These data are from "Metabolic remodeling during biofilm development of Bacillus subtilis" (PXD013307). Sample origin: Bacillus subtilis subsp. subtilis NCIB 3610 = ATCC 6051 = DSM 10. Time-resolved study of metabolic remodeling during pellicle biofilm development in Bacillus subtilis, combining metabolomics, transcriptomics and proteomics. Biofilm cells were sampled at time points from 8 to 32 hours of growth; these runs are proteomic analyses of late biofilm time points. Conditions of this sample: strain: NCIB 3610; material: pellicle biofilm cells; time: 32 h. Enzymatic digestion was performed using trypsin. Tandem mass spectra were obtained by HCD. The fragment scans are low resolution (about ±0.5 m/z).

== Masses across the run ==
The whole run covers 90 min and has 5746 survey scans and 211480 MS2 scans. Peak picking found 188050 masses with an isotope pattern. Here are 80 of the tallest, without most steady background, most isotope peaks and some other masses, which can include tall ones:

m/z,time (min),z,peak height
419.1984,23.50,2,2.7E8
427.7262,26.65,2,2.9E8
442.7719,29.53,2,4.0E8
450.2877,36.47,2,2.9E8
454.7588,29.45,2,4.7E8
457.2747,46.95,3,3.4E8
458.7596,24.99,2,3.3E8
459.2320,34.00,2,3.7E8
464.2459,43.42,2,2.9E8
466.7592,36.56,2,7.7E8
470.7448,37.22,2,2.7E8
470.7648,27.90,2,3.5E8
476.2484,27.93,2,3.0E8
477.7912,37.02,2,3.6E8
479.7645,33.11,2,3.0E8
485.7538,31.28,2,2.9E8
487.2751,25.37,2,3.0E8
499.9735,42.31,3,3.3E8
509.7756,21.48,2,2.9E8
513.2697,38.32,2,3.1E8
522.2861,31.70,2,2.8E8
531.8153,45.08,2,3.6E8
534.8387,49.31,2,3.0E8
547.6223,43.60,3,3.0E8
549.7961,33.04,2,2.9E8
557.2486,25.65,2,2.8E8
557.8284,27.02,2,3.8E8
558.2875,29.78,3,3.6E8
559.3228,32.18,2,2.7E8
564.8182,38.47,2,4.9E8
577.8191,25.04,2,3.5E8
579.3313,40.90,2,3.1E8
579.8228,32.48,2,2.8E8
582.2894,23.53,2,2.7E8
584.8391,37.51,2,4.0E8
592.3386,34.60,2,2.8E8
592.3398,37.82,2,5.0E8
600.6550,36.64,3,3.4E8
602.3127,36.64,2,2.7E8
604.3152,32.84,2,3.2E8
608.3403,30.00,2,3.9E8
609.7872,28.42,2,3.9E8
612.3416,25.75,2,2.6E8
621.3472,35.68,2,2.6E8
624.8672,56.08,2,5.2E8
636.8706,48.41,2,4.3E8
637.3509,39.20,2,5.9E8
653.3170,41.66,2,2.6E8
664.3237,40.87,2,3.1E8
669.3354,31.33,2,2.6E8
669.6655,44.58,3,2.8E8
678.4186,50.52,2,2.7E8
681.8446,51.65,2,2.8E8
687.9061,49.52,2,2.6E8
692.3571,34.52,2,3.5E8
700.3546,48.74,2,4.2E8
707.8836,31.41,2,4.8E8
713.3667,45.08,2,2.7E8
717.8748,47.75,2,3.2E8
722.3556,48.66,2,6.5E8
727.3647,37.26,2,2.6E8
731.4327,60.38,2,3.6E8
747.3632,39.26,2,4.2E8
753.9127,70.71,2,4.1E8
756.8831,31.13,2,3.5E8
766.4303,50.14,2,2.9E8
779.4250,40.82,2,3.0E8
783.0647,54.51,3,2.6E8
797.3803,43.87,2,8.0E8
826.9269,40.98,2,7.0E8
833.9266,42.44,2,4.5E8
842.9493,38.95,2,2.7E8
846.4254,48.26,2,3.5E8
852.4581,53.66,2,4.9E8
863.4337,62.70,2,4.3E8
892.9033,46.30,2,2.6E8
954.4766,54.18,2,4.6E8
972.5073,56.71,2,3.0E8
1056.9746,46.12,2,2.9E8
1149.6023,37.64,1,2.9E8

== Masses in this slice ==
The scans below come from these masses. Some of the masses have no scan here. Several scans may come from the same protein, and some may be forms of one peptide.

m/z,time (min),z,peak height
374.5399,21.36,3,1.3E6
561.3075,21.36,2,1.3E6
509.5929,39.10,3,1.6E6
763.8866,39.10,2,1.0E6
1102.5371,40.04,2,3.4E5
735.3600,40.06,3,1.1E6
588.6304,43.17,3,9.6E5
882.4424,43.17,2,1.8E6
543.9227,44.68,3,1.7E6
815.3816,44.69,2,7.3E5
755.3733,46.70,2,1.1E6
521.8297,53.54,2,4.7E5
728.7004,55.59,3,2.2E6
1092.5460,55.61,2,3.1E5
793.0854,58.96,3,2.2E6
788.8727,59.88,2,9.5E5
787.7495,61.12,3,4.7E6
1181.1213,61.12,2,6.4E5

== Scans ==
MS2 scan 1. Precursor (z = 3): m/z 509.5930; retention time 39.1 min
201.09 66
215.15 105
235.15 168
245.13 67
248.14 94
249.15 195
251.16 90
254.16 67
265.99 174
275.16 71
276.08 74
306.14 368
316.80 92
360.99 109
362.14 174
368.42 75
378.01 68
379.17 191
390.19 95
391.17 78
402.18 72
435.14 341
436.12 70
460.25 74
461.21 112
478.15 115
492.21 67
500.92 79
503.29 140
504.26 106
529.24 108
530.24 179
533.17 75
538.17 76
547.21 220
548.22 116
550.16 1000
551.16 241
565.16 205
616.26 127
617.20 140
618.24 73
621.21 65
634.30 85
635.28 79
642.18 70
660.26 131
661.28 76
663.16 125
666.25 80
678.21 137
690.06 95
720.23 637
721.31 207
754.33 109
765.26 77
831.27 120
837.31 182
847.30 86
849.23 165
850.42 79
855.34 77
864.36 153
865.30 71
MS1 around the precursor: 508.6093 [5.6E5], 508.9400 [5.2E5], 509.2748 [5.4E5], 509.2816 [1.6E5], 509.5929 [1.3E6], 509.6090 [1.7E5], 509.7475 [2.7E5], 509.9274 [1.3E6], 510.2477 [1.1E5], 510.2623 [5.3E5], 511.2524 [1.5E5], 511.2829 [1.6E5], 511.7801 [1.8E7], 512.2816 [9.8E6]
Peptide candidates:
- QHLVSLEGIDEMR (confident, 99%)
Interpreted peaks: b2 (265.99), y2 (306.14), b3 (379.17), y3 (435.14), y3 iso1 (436.12), b4-H2O (460.25), b4 (478.15), y4-NH3 (533.17), b5-H2O or b10^2+ (547.21), y4 (550.16), y4 iso1 (551.16), b5 (565.16), b6-H2O (660.26), y5 (663.16), b6 (678.21), y6 (720.23), y6 iso1 (721.31), y7-H2O (831.27), y7 (849.23), y7 iso1 (850.42), b8 (864.36), b8 iso1 (865.30)

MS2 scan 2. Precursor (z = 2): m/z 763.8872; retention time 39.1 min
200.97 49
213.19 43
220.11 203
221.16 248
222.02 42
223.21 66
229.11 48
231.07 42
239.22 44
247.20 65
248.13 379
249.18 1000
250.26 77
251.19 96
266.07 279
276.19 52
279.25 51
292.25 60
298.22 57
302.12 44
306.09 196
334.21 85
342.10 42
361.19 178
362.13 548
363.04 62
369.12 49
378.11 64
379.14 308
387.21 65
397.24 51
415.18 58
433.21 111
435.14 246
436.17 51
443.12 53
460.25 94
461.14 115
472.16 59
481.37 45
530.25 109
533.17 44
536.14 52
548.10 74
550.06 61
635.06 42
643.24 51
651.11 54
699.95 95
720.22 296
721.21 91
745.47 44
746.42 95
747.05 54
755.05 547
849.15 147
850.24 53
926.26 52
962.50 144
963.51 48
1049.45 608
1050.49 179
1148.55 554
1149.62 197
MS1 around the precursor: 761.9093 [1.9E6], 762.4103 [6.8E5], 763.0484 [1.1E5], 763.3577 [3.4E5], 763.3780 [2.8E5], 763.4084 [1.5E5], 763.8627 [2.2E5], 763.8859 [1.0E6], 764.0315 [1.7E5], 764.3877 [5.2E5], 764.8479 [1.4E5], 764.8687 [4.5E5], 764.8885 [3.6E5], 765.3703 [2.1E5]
The same neutral mass as scan 1, in a different charge state and at about the same time. Shared peaks include that scan's b2, b3, y2, y3, y4 and y6.
Peptide candidates:
- QHLVSLEGIDEMR (confident, 99%)
Interpreted peaks: b2-H2O (248.13), b2-NH3 (249.18), b2 (266.07), y2 (306.09), b3-H2O (361.19), b3-NH3 (362.13), b3-NH3 iso1 (363.04), b3 (379.14), y3 (435.14), y3 iso1 (436.17), b4-H2O (460.25), b4-NH3 (461.14), y4-NH3 (533.17), y4 (550.06), y12^2+ (699.95), y6 (720.22), y6 iso1 (721.21), p-H2O^2+ (755.05), y8 (962.50), y8 iso1 (963.51), y9 (1049.45), y9 iso1 (1050.49), y10 (1148.55), y10 iso1 (1149.62)

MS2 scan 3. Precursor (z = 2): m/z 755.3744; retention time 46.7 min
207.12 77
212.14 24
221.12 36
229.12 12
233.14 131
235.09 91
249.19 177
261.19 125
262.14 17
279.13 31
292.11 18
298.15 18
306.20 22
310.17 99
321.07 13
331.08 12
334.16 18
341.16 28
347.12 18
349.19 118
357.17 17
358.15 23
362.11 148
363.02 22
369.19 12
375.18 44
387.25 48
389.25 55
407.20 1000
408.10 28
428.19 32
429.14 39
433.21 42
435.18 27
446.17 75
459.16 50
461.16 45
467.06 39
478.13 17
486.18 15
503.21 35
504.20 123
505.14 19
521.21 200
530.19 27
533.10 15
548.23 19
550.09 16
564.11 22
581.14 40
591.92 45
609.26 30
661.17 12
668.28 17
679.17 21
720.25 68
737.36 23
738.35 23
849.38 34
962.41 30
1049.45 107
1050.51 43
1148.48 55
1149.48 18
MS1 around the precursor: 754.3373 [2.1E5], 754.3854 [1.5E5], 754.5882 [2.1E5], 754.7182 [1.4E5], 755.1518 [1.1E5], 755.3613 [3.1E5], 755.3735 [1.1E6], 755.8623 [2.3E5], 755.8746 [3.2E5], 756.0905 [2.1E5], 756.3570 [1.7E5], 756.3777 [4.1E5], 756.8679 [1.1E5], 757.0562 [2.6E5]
Relative to scan 1, the neutral mass is about 17.02 Da lighter. Recurring here: scan 1's y2, y3, y6 and y7. Shifted by that mass: that scan's b2 to 249.19, b3 to 362.11, b4 to 461.16, b5 to 548.23.
Peptide candidates:
- (-17.03)-QHLVSLEGIDEMR (confident, 99%)
Interpreted peaks: a2 (221.12), b2 (249.19), y2 (306.20), a3 (334.16), b3 (362.11), b3 iso1 (363.02), a4 (433.21), y3 (435.18), b4 (461.16), b5-H2O (530.19), b5 (548.23), y6 (720.25), y7 (849.38), y8 (962.41), y9 (1049.45), y9 iso1 (1050.51), y10 (1148.48), y10 iso1 (1149.48)

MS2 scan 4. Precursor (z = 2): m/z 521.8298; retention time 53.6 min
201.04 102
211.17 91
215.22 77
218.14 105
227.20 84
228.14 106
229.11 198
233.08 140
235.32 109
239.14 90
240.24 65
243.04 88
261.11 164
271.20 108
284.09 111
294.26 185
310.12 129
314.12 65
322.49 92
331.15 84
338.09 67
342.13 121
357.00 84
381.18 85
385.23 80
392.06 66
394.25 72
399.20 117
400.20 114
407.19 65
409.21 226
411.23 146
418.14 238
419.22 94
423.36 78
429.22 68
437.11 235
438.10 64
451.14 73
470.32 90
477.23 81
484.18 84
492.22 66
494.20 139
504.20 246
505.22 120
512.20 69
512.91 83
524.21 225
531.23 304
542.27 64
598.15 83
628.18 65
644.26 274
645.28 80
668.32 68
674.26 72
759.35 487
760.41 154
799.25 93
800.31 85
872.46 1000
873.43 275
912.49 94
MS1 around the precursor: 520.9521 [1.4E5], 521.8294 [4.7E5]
Peptide candidates: unidentified

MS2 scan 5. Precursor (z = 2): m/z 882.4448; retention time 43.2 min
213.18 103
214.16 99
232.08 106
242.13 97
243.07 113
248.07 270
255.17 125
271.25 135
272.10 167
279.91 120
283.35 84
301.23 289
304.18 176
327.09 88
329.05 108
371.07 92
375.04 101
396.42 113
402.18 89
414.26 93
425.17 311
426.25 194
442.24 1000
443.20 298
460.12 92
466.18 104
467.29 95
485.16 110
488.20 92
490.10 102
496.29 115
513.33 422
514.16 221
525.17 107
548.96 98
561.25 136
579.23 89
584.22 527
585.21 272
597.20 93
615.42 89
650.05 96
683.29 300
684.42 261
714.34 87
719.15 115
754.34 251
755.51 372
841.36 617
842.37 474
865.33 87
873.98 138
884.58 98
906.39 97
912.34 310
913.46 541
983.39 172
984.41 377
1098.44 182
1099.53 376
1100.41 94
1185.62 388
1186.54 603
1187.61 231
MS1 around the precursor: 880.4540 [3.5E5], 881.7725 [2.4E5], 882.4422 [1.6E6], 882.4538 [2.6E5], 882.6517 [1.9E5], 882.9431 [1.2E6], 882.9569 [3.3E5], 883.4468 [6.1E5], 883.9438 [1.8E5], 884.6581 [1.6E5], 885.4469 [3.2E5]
Peptide candidates:
- ALSC(+57.02)FSDAASAVAAPGIR (confident, 99%)
Interpreted peaks: b3 (272.10), y3-H2O (327.09), y4-NH3 (425.17), y4 (442.24), y4 iso1 (443.20), y5 (513.33), b5 (579.23), y6 (584.22), y6 iso1 (585.21), y7 (683.29), y8 (754.34), y9 (841.36), y10 (912.34), y11 (983.39), y12 (1098.44), y13 (1185.62)

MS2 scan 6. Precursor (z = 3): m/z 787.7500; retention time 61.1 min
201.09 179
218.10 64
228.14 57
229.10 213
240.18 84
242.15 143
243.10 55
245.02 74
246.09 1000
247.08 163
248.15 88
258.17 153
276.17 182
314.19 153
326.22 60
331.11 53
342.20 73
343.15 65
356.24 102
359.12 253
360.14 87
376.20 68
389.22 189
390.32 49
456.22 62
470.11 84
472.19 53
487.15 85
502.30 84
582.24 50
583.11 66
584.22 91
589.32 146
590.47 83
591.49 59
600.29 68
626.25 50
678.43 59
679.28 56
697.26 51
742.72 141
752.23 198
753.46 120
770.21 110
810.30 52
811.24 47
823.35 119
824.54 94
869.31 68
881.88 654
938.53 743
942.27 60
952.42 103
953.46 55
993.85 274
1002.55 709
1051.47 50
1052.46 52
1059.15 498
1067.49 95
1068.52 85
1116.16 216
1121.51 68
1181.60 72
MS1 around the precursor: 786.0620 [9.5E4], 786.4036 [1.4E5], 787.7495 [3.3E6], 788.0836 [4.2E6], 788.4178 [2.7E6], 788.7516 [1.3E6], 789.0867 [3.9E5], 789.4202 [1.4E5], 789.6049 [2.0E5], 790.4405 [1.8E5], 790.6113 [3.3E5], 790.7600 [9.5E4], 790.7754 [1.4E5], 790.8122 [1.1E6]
Peptide candidates:
- MNIQLWRPAALDEAYSLLEK (confident, 99%)
Interpreted peaks: a2 (218.10), b2-H2O (228.14), b2-NH3 (229.10), b2 (246.09), y2-H2O (258.17), y2 (276.17), a3 (331.11), b3-NH3 (342.20), b3 (359.12), b3 iso1 (360.14), y3 (389.22), y3 iso1 (390.32), b4-NH3 (470.11), b4 (487.15), y4 (502.30), y5 (589.32), b5 (600.29), y11^2+ (626.25), b13^2+ (770.21), y7 (823.35), y15^2+ (881.88), y8 (952.42), y8 iso1 (953.46), y9 (1067.49), b10 (1181.60)

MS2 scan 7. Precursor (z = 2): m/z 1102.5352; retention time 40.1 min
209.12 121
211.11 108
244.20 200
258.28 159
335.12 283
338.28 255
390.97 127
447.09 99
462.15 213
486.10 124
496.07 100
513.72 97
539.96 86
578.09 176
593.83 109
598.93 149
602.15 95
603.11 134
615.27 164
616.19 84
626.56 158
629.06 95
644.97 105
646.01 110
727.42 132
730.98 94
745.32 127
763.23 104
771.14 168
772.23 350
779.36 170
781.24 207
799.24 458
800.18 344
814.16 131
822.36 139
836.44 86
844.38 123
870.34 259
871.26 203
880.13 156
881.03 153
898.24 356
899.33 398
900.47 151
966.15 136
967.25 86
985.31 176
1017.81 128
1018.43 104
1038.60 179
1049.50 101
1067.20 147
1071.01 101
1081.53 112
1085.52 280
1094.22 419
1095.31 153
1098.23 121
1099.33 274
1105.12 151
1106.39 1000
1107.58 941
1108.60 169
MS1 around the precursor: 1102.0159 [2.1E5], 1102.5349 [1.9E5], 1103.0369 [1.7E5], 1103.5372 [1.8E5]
Peptide candidates:
- GISTSDTHVSIGGLTSLNEC(+57.02)R (confident, 99%)
Interpreted peaks: y2 (335.12), y3-NH3 (447.09), y4 (578.09), y14^2+ (772.23), b8-H2O (781.24), b8 (799.24), y15^2+ (822.36), a9 (870.34), b9 (898.24), b10 (985.31), y9 (1049.50), p-NH3^2+ (1094.22), y10 (1106.39)

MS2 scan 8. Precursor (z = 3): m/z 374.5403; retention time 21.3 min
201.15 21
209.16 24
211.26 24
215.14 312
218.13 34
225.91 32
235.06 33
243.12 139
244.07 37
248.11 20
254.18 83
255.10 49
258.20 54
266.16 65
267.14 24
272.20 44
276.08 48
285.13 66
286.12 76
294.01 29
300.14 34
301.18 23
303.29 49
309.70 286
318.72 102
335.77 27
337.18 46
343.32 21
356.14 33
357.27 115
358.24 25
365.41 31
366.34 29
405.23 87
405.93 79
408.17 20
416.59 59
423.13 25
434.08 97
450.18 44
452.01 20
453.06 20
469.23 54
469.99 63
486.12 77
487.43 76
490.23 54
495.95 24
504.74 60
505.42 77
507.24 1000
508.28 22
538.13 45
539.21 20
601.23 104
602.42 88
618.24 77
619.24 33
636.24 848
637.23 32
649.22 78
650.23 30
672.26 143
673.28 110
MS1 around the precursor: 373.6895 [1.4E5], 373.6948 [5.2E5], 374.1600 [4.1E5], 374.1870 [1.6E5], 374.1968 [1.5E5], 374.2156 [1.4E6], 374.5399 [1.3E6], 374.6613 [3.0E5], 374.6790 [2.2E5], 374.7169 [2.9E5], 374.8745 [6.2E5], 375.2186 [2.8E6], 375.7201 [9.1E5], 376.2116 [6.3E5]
Peptide candidates:
- LAAGHADITPR (confident, 99%)
Interpreted peaks: y2-H2O (254.18), b7-H2O^2+ (309.70), b7^2+ (318.72), y7^2+ (405.23), y8^2+ (434.08), b5 (450.18), y5 (601.23), b7 (636.24), b7 iso1 (637.23), y6 (672.26)

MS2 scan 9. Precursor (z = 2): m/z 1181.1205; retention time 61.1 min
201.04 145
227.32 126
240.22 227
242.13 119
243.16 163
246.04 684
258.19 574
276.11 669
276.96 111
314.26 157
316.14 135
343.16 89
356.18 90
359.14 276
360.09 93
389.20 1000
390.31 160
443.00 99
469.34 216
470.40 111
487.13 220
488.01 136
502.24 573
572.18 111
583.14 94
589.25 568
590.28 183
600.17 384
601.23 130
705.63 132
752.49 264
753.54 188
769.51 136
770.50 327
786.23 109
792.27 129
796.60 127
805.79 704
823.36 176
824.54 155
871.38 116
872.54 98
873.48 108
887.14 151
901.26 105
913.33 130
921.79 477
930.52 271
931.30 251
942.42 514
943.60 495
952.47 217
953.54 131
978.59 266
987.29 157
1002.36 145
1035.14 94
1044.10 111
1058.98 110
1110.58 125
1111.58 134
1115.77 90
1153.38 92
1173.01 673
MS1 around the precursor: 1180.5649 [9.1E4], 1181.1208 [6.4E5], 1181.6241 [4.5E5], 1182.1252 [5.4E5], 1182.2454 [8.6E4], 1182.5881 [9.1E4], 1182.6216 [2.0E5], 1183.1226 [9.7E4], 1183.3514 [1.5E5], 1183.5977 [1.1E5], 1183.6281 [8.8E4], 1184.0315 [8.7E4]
Same neutral mass as scan 6, at another charge and at about the same time. Shared peaks include scan 6's b4, b5, y2, y3, y4, y5, y7 and y8.
Peptide candidates:
- MNIQLWRPAALDEAYSLLEK (confident, 99%)
Interpreted peaks: b2 (246.04), y2 (276.11), b3 (359.14), b3 iso1 (360.09), y3 (389.20), y3 iso1 (390.31), b4 (487.13), y4 (502.24), a5 or y5-NH3 (572.18), b5-NH3 (583.14), y5 (589.25), y5 iso1 (590.28), b5 (600.17), b5 iso1 (601.23), y6 (752.49), b6 (786.23), y7 (823.36), b7 (942.42), y8 (952.47), y8 iso1 (953.54), b9 (1110.58), y19^2+ (1115.77), p-NH3^2+ (1173.01)

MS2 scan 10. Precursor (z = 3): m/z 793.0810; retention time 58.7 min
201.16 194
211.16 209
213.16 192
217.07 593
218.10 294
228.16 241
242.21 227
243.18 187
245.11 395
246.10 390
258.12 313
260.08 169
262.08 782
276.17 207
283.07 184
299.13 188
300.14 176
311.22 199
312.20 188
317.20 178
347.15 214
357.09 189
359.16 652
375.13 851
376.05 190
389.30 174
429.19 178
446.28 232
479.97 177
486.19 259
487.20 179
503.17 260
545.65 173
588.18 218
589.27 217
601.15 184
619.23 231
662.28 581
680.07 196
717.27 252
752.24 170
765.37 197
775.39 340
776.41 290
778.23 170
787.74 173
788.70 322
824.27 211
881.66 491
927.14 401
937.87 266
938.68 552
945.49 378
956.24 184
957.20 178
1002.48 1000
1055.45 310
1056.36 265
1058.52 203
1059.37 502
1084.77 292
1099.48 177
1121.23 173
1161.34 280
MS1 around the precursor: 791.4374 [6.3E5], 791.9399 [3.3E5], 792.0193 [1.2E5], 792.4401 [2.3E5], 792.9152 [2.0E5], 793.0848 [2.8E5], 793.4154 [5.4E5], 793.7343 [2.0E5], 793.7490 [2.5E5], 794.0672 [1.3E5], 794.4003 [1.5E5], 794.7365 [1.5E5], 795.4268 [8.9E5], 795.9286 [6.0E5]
Against scan 6, the neutral mass is about 15.99 Da heavier. The peaks in common include scan 6's y2, y3 and y15^2+. Shifted by that mass, divided by the ion's charge: scan 6's b2 to 262.08, b3 to 375.13, b4 to 503.17, b13^2+ to 778.23.
Peptide candidates:
- M(+15.99)NIQLWRPAALDEAYSLLEK (confident, 99%)
Interpreted peaks: b2 (262.08), y2 (276.17), a3 (347.15), b3-H2O (357.09), b3 (375.13), b3 iso1 (376.05), y3 (389.30), b7^2+ (479.97), b4-NH3 (486.19), b4 (503.17), y15^3+ or a5 (588.18), y12^2+ (662.28), y6 (752.24), b13^2+ (778.23), y14^2+ (788.70), y15^2+ (881.66), y16^2+ (937.87), b16^2+ (938.68), y17^2+ (1002.48), b8 (1055.45), y18^2+ (1058.52)

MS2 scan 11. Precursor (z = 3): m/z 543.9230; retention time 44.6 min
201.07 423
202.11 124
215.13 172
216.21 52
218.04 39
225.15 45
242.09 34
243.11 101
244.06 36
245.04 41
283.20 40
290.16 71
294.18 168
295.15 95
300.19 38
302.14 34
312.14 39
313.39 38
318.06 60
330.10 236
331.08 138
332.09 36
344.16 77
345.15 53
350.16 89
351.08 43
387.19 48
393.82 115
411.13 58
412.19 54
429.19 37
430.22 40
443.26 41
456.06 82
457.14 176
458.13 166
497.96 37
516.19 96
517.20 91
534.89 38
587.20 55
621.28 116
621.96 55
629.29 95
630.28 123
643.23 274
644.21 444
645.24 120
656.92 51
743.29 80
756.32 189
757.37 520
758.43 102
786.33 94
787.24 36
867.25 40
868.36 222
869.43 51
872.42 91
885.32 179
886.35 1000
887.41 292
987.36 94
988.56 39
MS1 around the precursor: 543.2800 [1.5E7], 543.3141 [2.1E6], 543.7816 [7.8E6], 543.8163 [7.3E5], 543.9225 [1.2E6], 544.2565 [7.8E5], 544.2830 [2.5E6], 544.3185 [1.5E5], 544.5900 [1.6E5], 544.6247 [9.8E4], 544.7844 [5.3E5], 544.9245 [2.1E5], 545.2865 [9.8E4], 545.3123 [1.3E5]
Peptide candidates:
- WMAPGWDPHELYK (fairly confident, 90%)
Interpreted peaks: a2 (290.16), b2-H2O (300.19), b2 (318.06), y6^2+ (393.82), y10^2+ (621.28), y11^2+ (656.92), y6 (786.33), y6 iso1 (787.24)

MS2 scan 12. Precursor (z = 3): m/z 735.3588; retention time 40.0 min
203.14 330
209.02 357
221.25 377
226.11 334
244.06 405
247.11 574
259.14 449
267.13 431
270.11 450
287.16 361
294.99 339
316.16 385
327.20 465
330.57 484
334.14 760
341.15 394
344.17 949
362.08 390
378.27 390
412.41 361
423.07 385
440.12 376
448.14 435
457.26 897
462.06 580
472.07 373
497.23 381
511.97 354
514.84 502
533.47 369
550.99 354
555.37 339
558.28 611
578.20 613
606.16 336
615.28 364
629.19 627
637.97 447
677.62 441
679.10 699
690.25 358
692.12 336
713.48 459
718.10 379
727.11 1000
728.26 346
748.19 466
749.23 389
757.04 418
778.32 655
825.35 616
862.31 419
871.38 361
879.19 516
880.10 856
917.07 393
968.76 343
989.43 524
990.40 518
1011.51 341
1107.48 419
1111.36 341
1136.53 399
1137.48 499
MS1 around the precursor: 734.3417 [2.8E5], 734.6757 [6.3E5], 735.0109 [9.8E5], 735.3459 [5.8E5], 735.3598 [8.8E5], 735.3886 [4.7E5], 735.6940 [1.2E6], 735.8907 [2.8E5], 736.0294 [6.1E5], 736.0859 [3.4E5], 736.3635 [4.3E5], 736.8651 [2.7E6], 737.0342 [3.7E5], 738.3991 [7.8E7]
Peptide candidates:
- GISTSDTHVSIGGLTSLNEC(+57.02)R (fairly confident, 90%)
Interpreted peaks: y4 (578.20), y6 (778.32), y7 (879.19), y16^2+ (880.10)

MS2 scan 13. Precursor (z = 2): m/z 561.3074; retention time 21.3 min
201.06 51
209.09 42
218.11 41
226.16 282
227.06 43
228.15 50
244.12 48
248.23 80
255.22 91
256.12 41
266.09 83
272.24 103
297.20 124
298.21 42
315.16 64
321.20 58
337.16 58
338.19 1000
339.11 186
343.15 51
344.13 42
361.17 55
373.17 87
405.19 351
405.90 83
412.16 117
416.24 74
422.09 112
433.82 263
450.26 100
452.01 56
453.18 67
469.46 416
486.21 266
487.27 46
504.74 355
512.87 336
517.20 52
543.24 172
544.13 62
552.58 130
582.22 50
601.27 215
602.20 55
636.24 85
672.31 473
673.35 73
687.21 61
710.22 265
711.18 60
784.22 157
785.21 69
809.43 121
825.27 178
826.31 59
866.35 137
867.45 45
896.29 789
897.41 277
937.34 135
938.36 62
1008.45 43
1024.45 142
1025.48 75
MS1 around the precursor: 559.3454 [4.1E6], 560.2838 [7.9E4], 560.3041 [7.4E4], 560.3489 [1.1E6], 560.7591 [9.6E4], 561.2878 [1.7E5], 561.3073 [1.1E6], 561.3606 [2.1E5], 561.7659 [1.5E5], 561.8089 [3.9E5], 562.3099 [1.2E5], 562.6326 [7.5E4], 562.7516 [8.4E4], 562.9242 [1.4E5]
The same neutral mass as scan 8, in a different charge state and at about the same time. Shared peaks include that scan's b5, b7, y5, y6, y7^2+ and y8^2+.
Peptide candidates:
- LAAGHADITPR (confident, 99%)
Interpreted peaks: a3 (228.15), b3 (256.12), y2 (272.24), y3 (373.17), y7^2+ (405.19), y8^2+ (433.82), b5 (450.26), y9^2+ (469.46), y4 (486.21), y4 iso1 (487.27), y10^2+ (504.74), p-H2O^2+ (552.58), y5 (601.27), y5 iso1 (602.20), b7 (636.24), y6 (672.31), y6 iso1 (673.35), y7 (809.43), y8 (866.35), y8 iso1 (867.45), y9 (937.34), y9 iso1 (938.36), y10 (1008.45)

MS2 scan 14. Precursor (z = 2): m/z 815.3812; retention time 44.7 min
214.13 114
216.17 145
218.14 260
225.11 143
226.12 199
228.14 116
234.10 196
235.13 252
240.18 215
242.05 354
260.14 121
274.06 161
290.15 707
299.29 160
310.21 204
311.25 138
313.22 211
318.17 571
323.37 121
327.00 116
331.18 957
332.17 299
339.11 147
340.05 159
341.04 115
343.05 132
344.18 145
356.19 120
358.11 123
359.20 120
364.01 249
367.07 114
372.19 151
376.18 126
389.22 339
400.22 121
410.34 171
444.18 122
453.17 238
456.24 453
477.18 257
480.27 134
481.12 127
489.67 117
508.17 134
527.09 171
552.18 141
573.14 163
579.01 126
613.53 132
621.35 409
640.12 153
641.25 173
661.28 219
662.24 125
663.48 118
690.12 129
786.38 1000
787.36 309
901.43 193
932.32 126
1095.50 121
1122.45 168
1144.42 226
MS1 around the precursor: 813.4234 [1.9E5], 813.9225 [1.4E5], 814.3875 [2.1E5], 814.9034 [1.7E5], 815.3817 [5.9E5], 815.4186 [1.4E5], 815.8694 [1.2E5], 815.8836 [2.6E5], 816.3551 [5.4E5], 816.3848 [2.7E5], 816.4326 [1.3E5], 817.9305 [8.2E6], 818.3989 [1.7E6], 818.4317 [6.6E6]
The same neutral mass as scan 11, at another charge and at about the same time. Recurring here: scan 11's b2, y6 and y10^2+.
Peptide candidates:
- WMAPGWDPHELYK (confident, 98%)
Interpreted peaks: a2 (290.15), y2 (310.21), b2 (318.17), b3 (389.22), y4 (552.18), y10^2+ (621.35), y6 (786.38), y6 iso1 (787.36), y7 (901.43), y9 (1144.42)

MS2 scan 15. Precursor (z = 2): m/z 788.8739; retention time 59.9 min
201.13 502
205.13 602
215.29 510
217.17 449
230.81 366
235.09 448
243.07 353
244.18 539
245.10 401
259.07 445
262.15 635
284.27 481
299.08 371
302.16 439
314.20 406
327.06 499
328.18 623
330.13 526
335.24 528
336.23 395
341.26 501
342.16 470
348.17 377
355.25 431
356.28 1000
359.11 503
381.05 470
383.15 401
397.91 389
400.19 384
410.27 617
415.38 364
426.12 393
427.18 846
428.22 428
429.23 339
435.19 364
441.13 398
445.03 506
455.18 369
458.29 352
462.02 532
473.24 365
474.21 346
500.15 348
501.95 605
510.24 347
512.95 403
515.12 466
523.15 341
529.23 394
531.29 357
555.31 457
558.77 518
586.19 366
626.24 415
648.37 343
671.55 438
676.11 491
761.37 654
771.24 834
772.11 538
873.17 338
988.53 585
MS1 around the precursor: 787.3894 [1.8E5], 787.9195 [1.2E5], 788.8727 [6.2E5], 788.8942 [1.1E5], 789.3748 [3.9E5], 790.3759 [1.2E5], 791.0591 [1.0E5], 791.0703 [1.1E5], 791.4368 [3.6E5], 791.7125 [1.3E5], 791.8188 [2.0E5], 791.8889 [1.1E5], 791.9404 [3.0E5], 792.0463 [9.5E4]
Peptide candidates:
- AAANVIMAELMAEGGE (fairly confident, 90%)
Interpreted peaks: y2 (205.13), y3 (262.15), b4 (328.18), b5-NH3 (410.27), b5 (427.18)

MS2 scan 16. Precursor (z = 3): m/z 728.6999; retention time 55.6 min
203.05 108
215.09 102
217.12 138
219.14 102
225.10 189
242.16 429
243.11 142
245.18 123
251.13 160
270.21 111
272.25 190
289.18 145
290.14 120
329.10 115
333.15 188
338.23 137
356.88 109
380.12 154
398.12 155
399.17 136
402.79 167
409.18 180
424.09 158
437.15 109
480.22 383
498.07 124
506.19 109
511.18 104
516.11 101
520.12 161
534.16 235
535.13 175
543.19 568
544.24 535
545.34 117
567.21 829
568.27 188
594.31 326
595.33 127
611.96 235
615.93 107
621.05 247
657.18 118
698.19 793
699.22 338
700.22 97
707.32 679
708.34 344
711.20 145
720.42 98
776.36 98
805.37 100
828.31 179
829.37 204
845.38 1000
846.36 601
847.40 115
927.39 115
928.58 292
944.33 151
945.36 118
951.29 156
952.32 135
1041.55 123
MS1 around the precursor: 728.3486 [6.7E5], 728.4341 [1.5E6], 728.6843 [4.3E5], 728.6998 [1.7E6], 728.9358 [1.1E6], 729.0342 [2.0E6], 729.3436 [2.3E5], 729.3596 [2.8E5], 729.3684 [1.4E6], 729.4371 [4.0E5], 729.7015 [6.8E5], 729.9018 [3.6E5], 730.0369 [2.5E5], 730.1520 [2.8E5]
Peptide candidates:
- TLIHELPFSSDVFMSAAYR (confident, 99%)
Interpreted peaks: b2 (215.09), y2 (338.23), b7^2+ (402.79), y3 (409.18), y4 (480.22), y5 (567.21), y5 iso1 (568.27), b5 (594.31), b5 iso1 (595.33), b11-H2O^2+ (611.96), b11^2+ (621.05), y6 (698.19), y6 iso1 (699.22), b6 (707.32), b6 iso1 (708.34), y7-NH3 (828.31), y7 (845.38), y7 iso1 (846.36), y8-NH3 (927.39), y8 (944.33)

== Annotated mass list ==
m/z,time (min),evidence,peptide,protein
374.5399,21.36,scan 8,LAAGHADITPR,pucC
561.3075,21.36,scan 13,LAAGHADITPR,pucC
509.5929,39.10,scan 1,QHLVSLEGIDEMR,pucC
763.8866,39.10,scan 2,QHLVSLEGIDEMR,pucC
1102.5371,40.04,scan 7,GISTSDTHVSIGGLTSLNEC(+57.02)R,pucC
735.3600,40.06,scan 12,GISTSDTHVSIGGLTSLNEC(+57.02)R,pucC
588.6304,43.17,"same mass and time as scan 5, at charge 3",ALSC(+57.02)FSDAASAVAAPGIR,pucC
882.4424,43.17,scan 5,ALSC(+57.02)FSDAASAVAAPGIR,pucC
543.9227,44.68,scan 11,WMAPGWDPHELYK,pucC
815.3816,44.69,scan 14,WMAPGWDPHELYK,pucC
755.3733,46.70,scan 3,(-17.03)-QHLVSLEGIDEMR,pucC
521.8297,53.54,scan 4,unassigned,-
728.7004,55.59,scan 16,TLIHELPFSSDVFMSAAYR,pucC
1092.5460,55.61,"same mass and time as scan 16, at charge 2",TLIHELPFSSDVFMSAAYR,pucC
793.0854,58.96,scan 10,M(+15.99)NIQLWRPAALDEAYSLLEK,pucC
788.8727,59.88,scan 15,AAANVIMAELMAEGGE,pucC
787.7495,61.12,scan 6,MNIQLWRPAALDEAYSLLEK,pucC
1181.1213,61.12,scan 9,MNIQLWRPAALDEAYSLLEK,pucC

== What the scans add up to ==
- Scans 1, 2, 3, 5, 6, 7, 8, 9, 10, 11, 12, 13, 14, 15 and 16: 8 peptides of Probable xanthine dehydrogenase subunit C (pucC, O32145). These scans cover residues 10-29, 55-88, 96-113, 209-219, 228-259 and 262-277 of its 277 residues.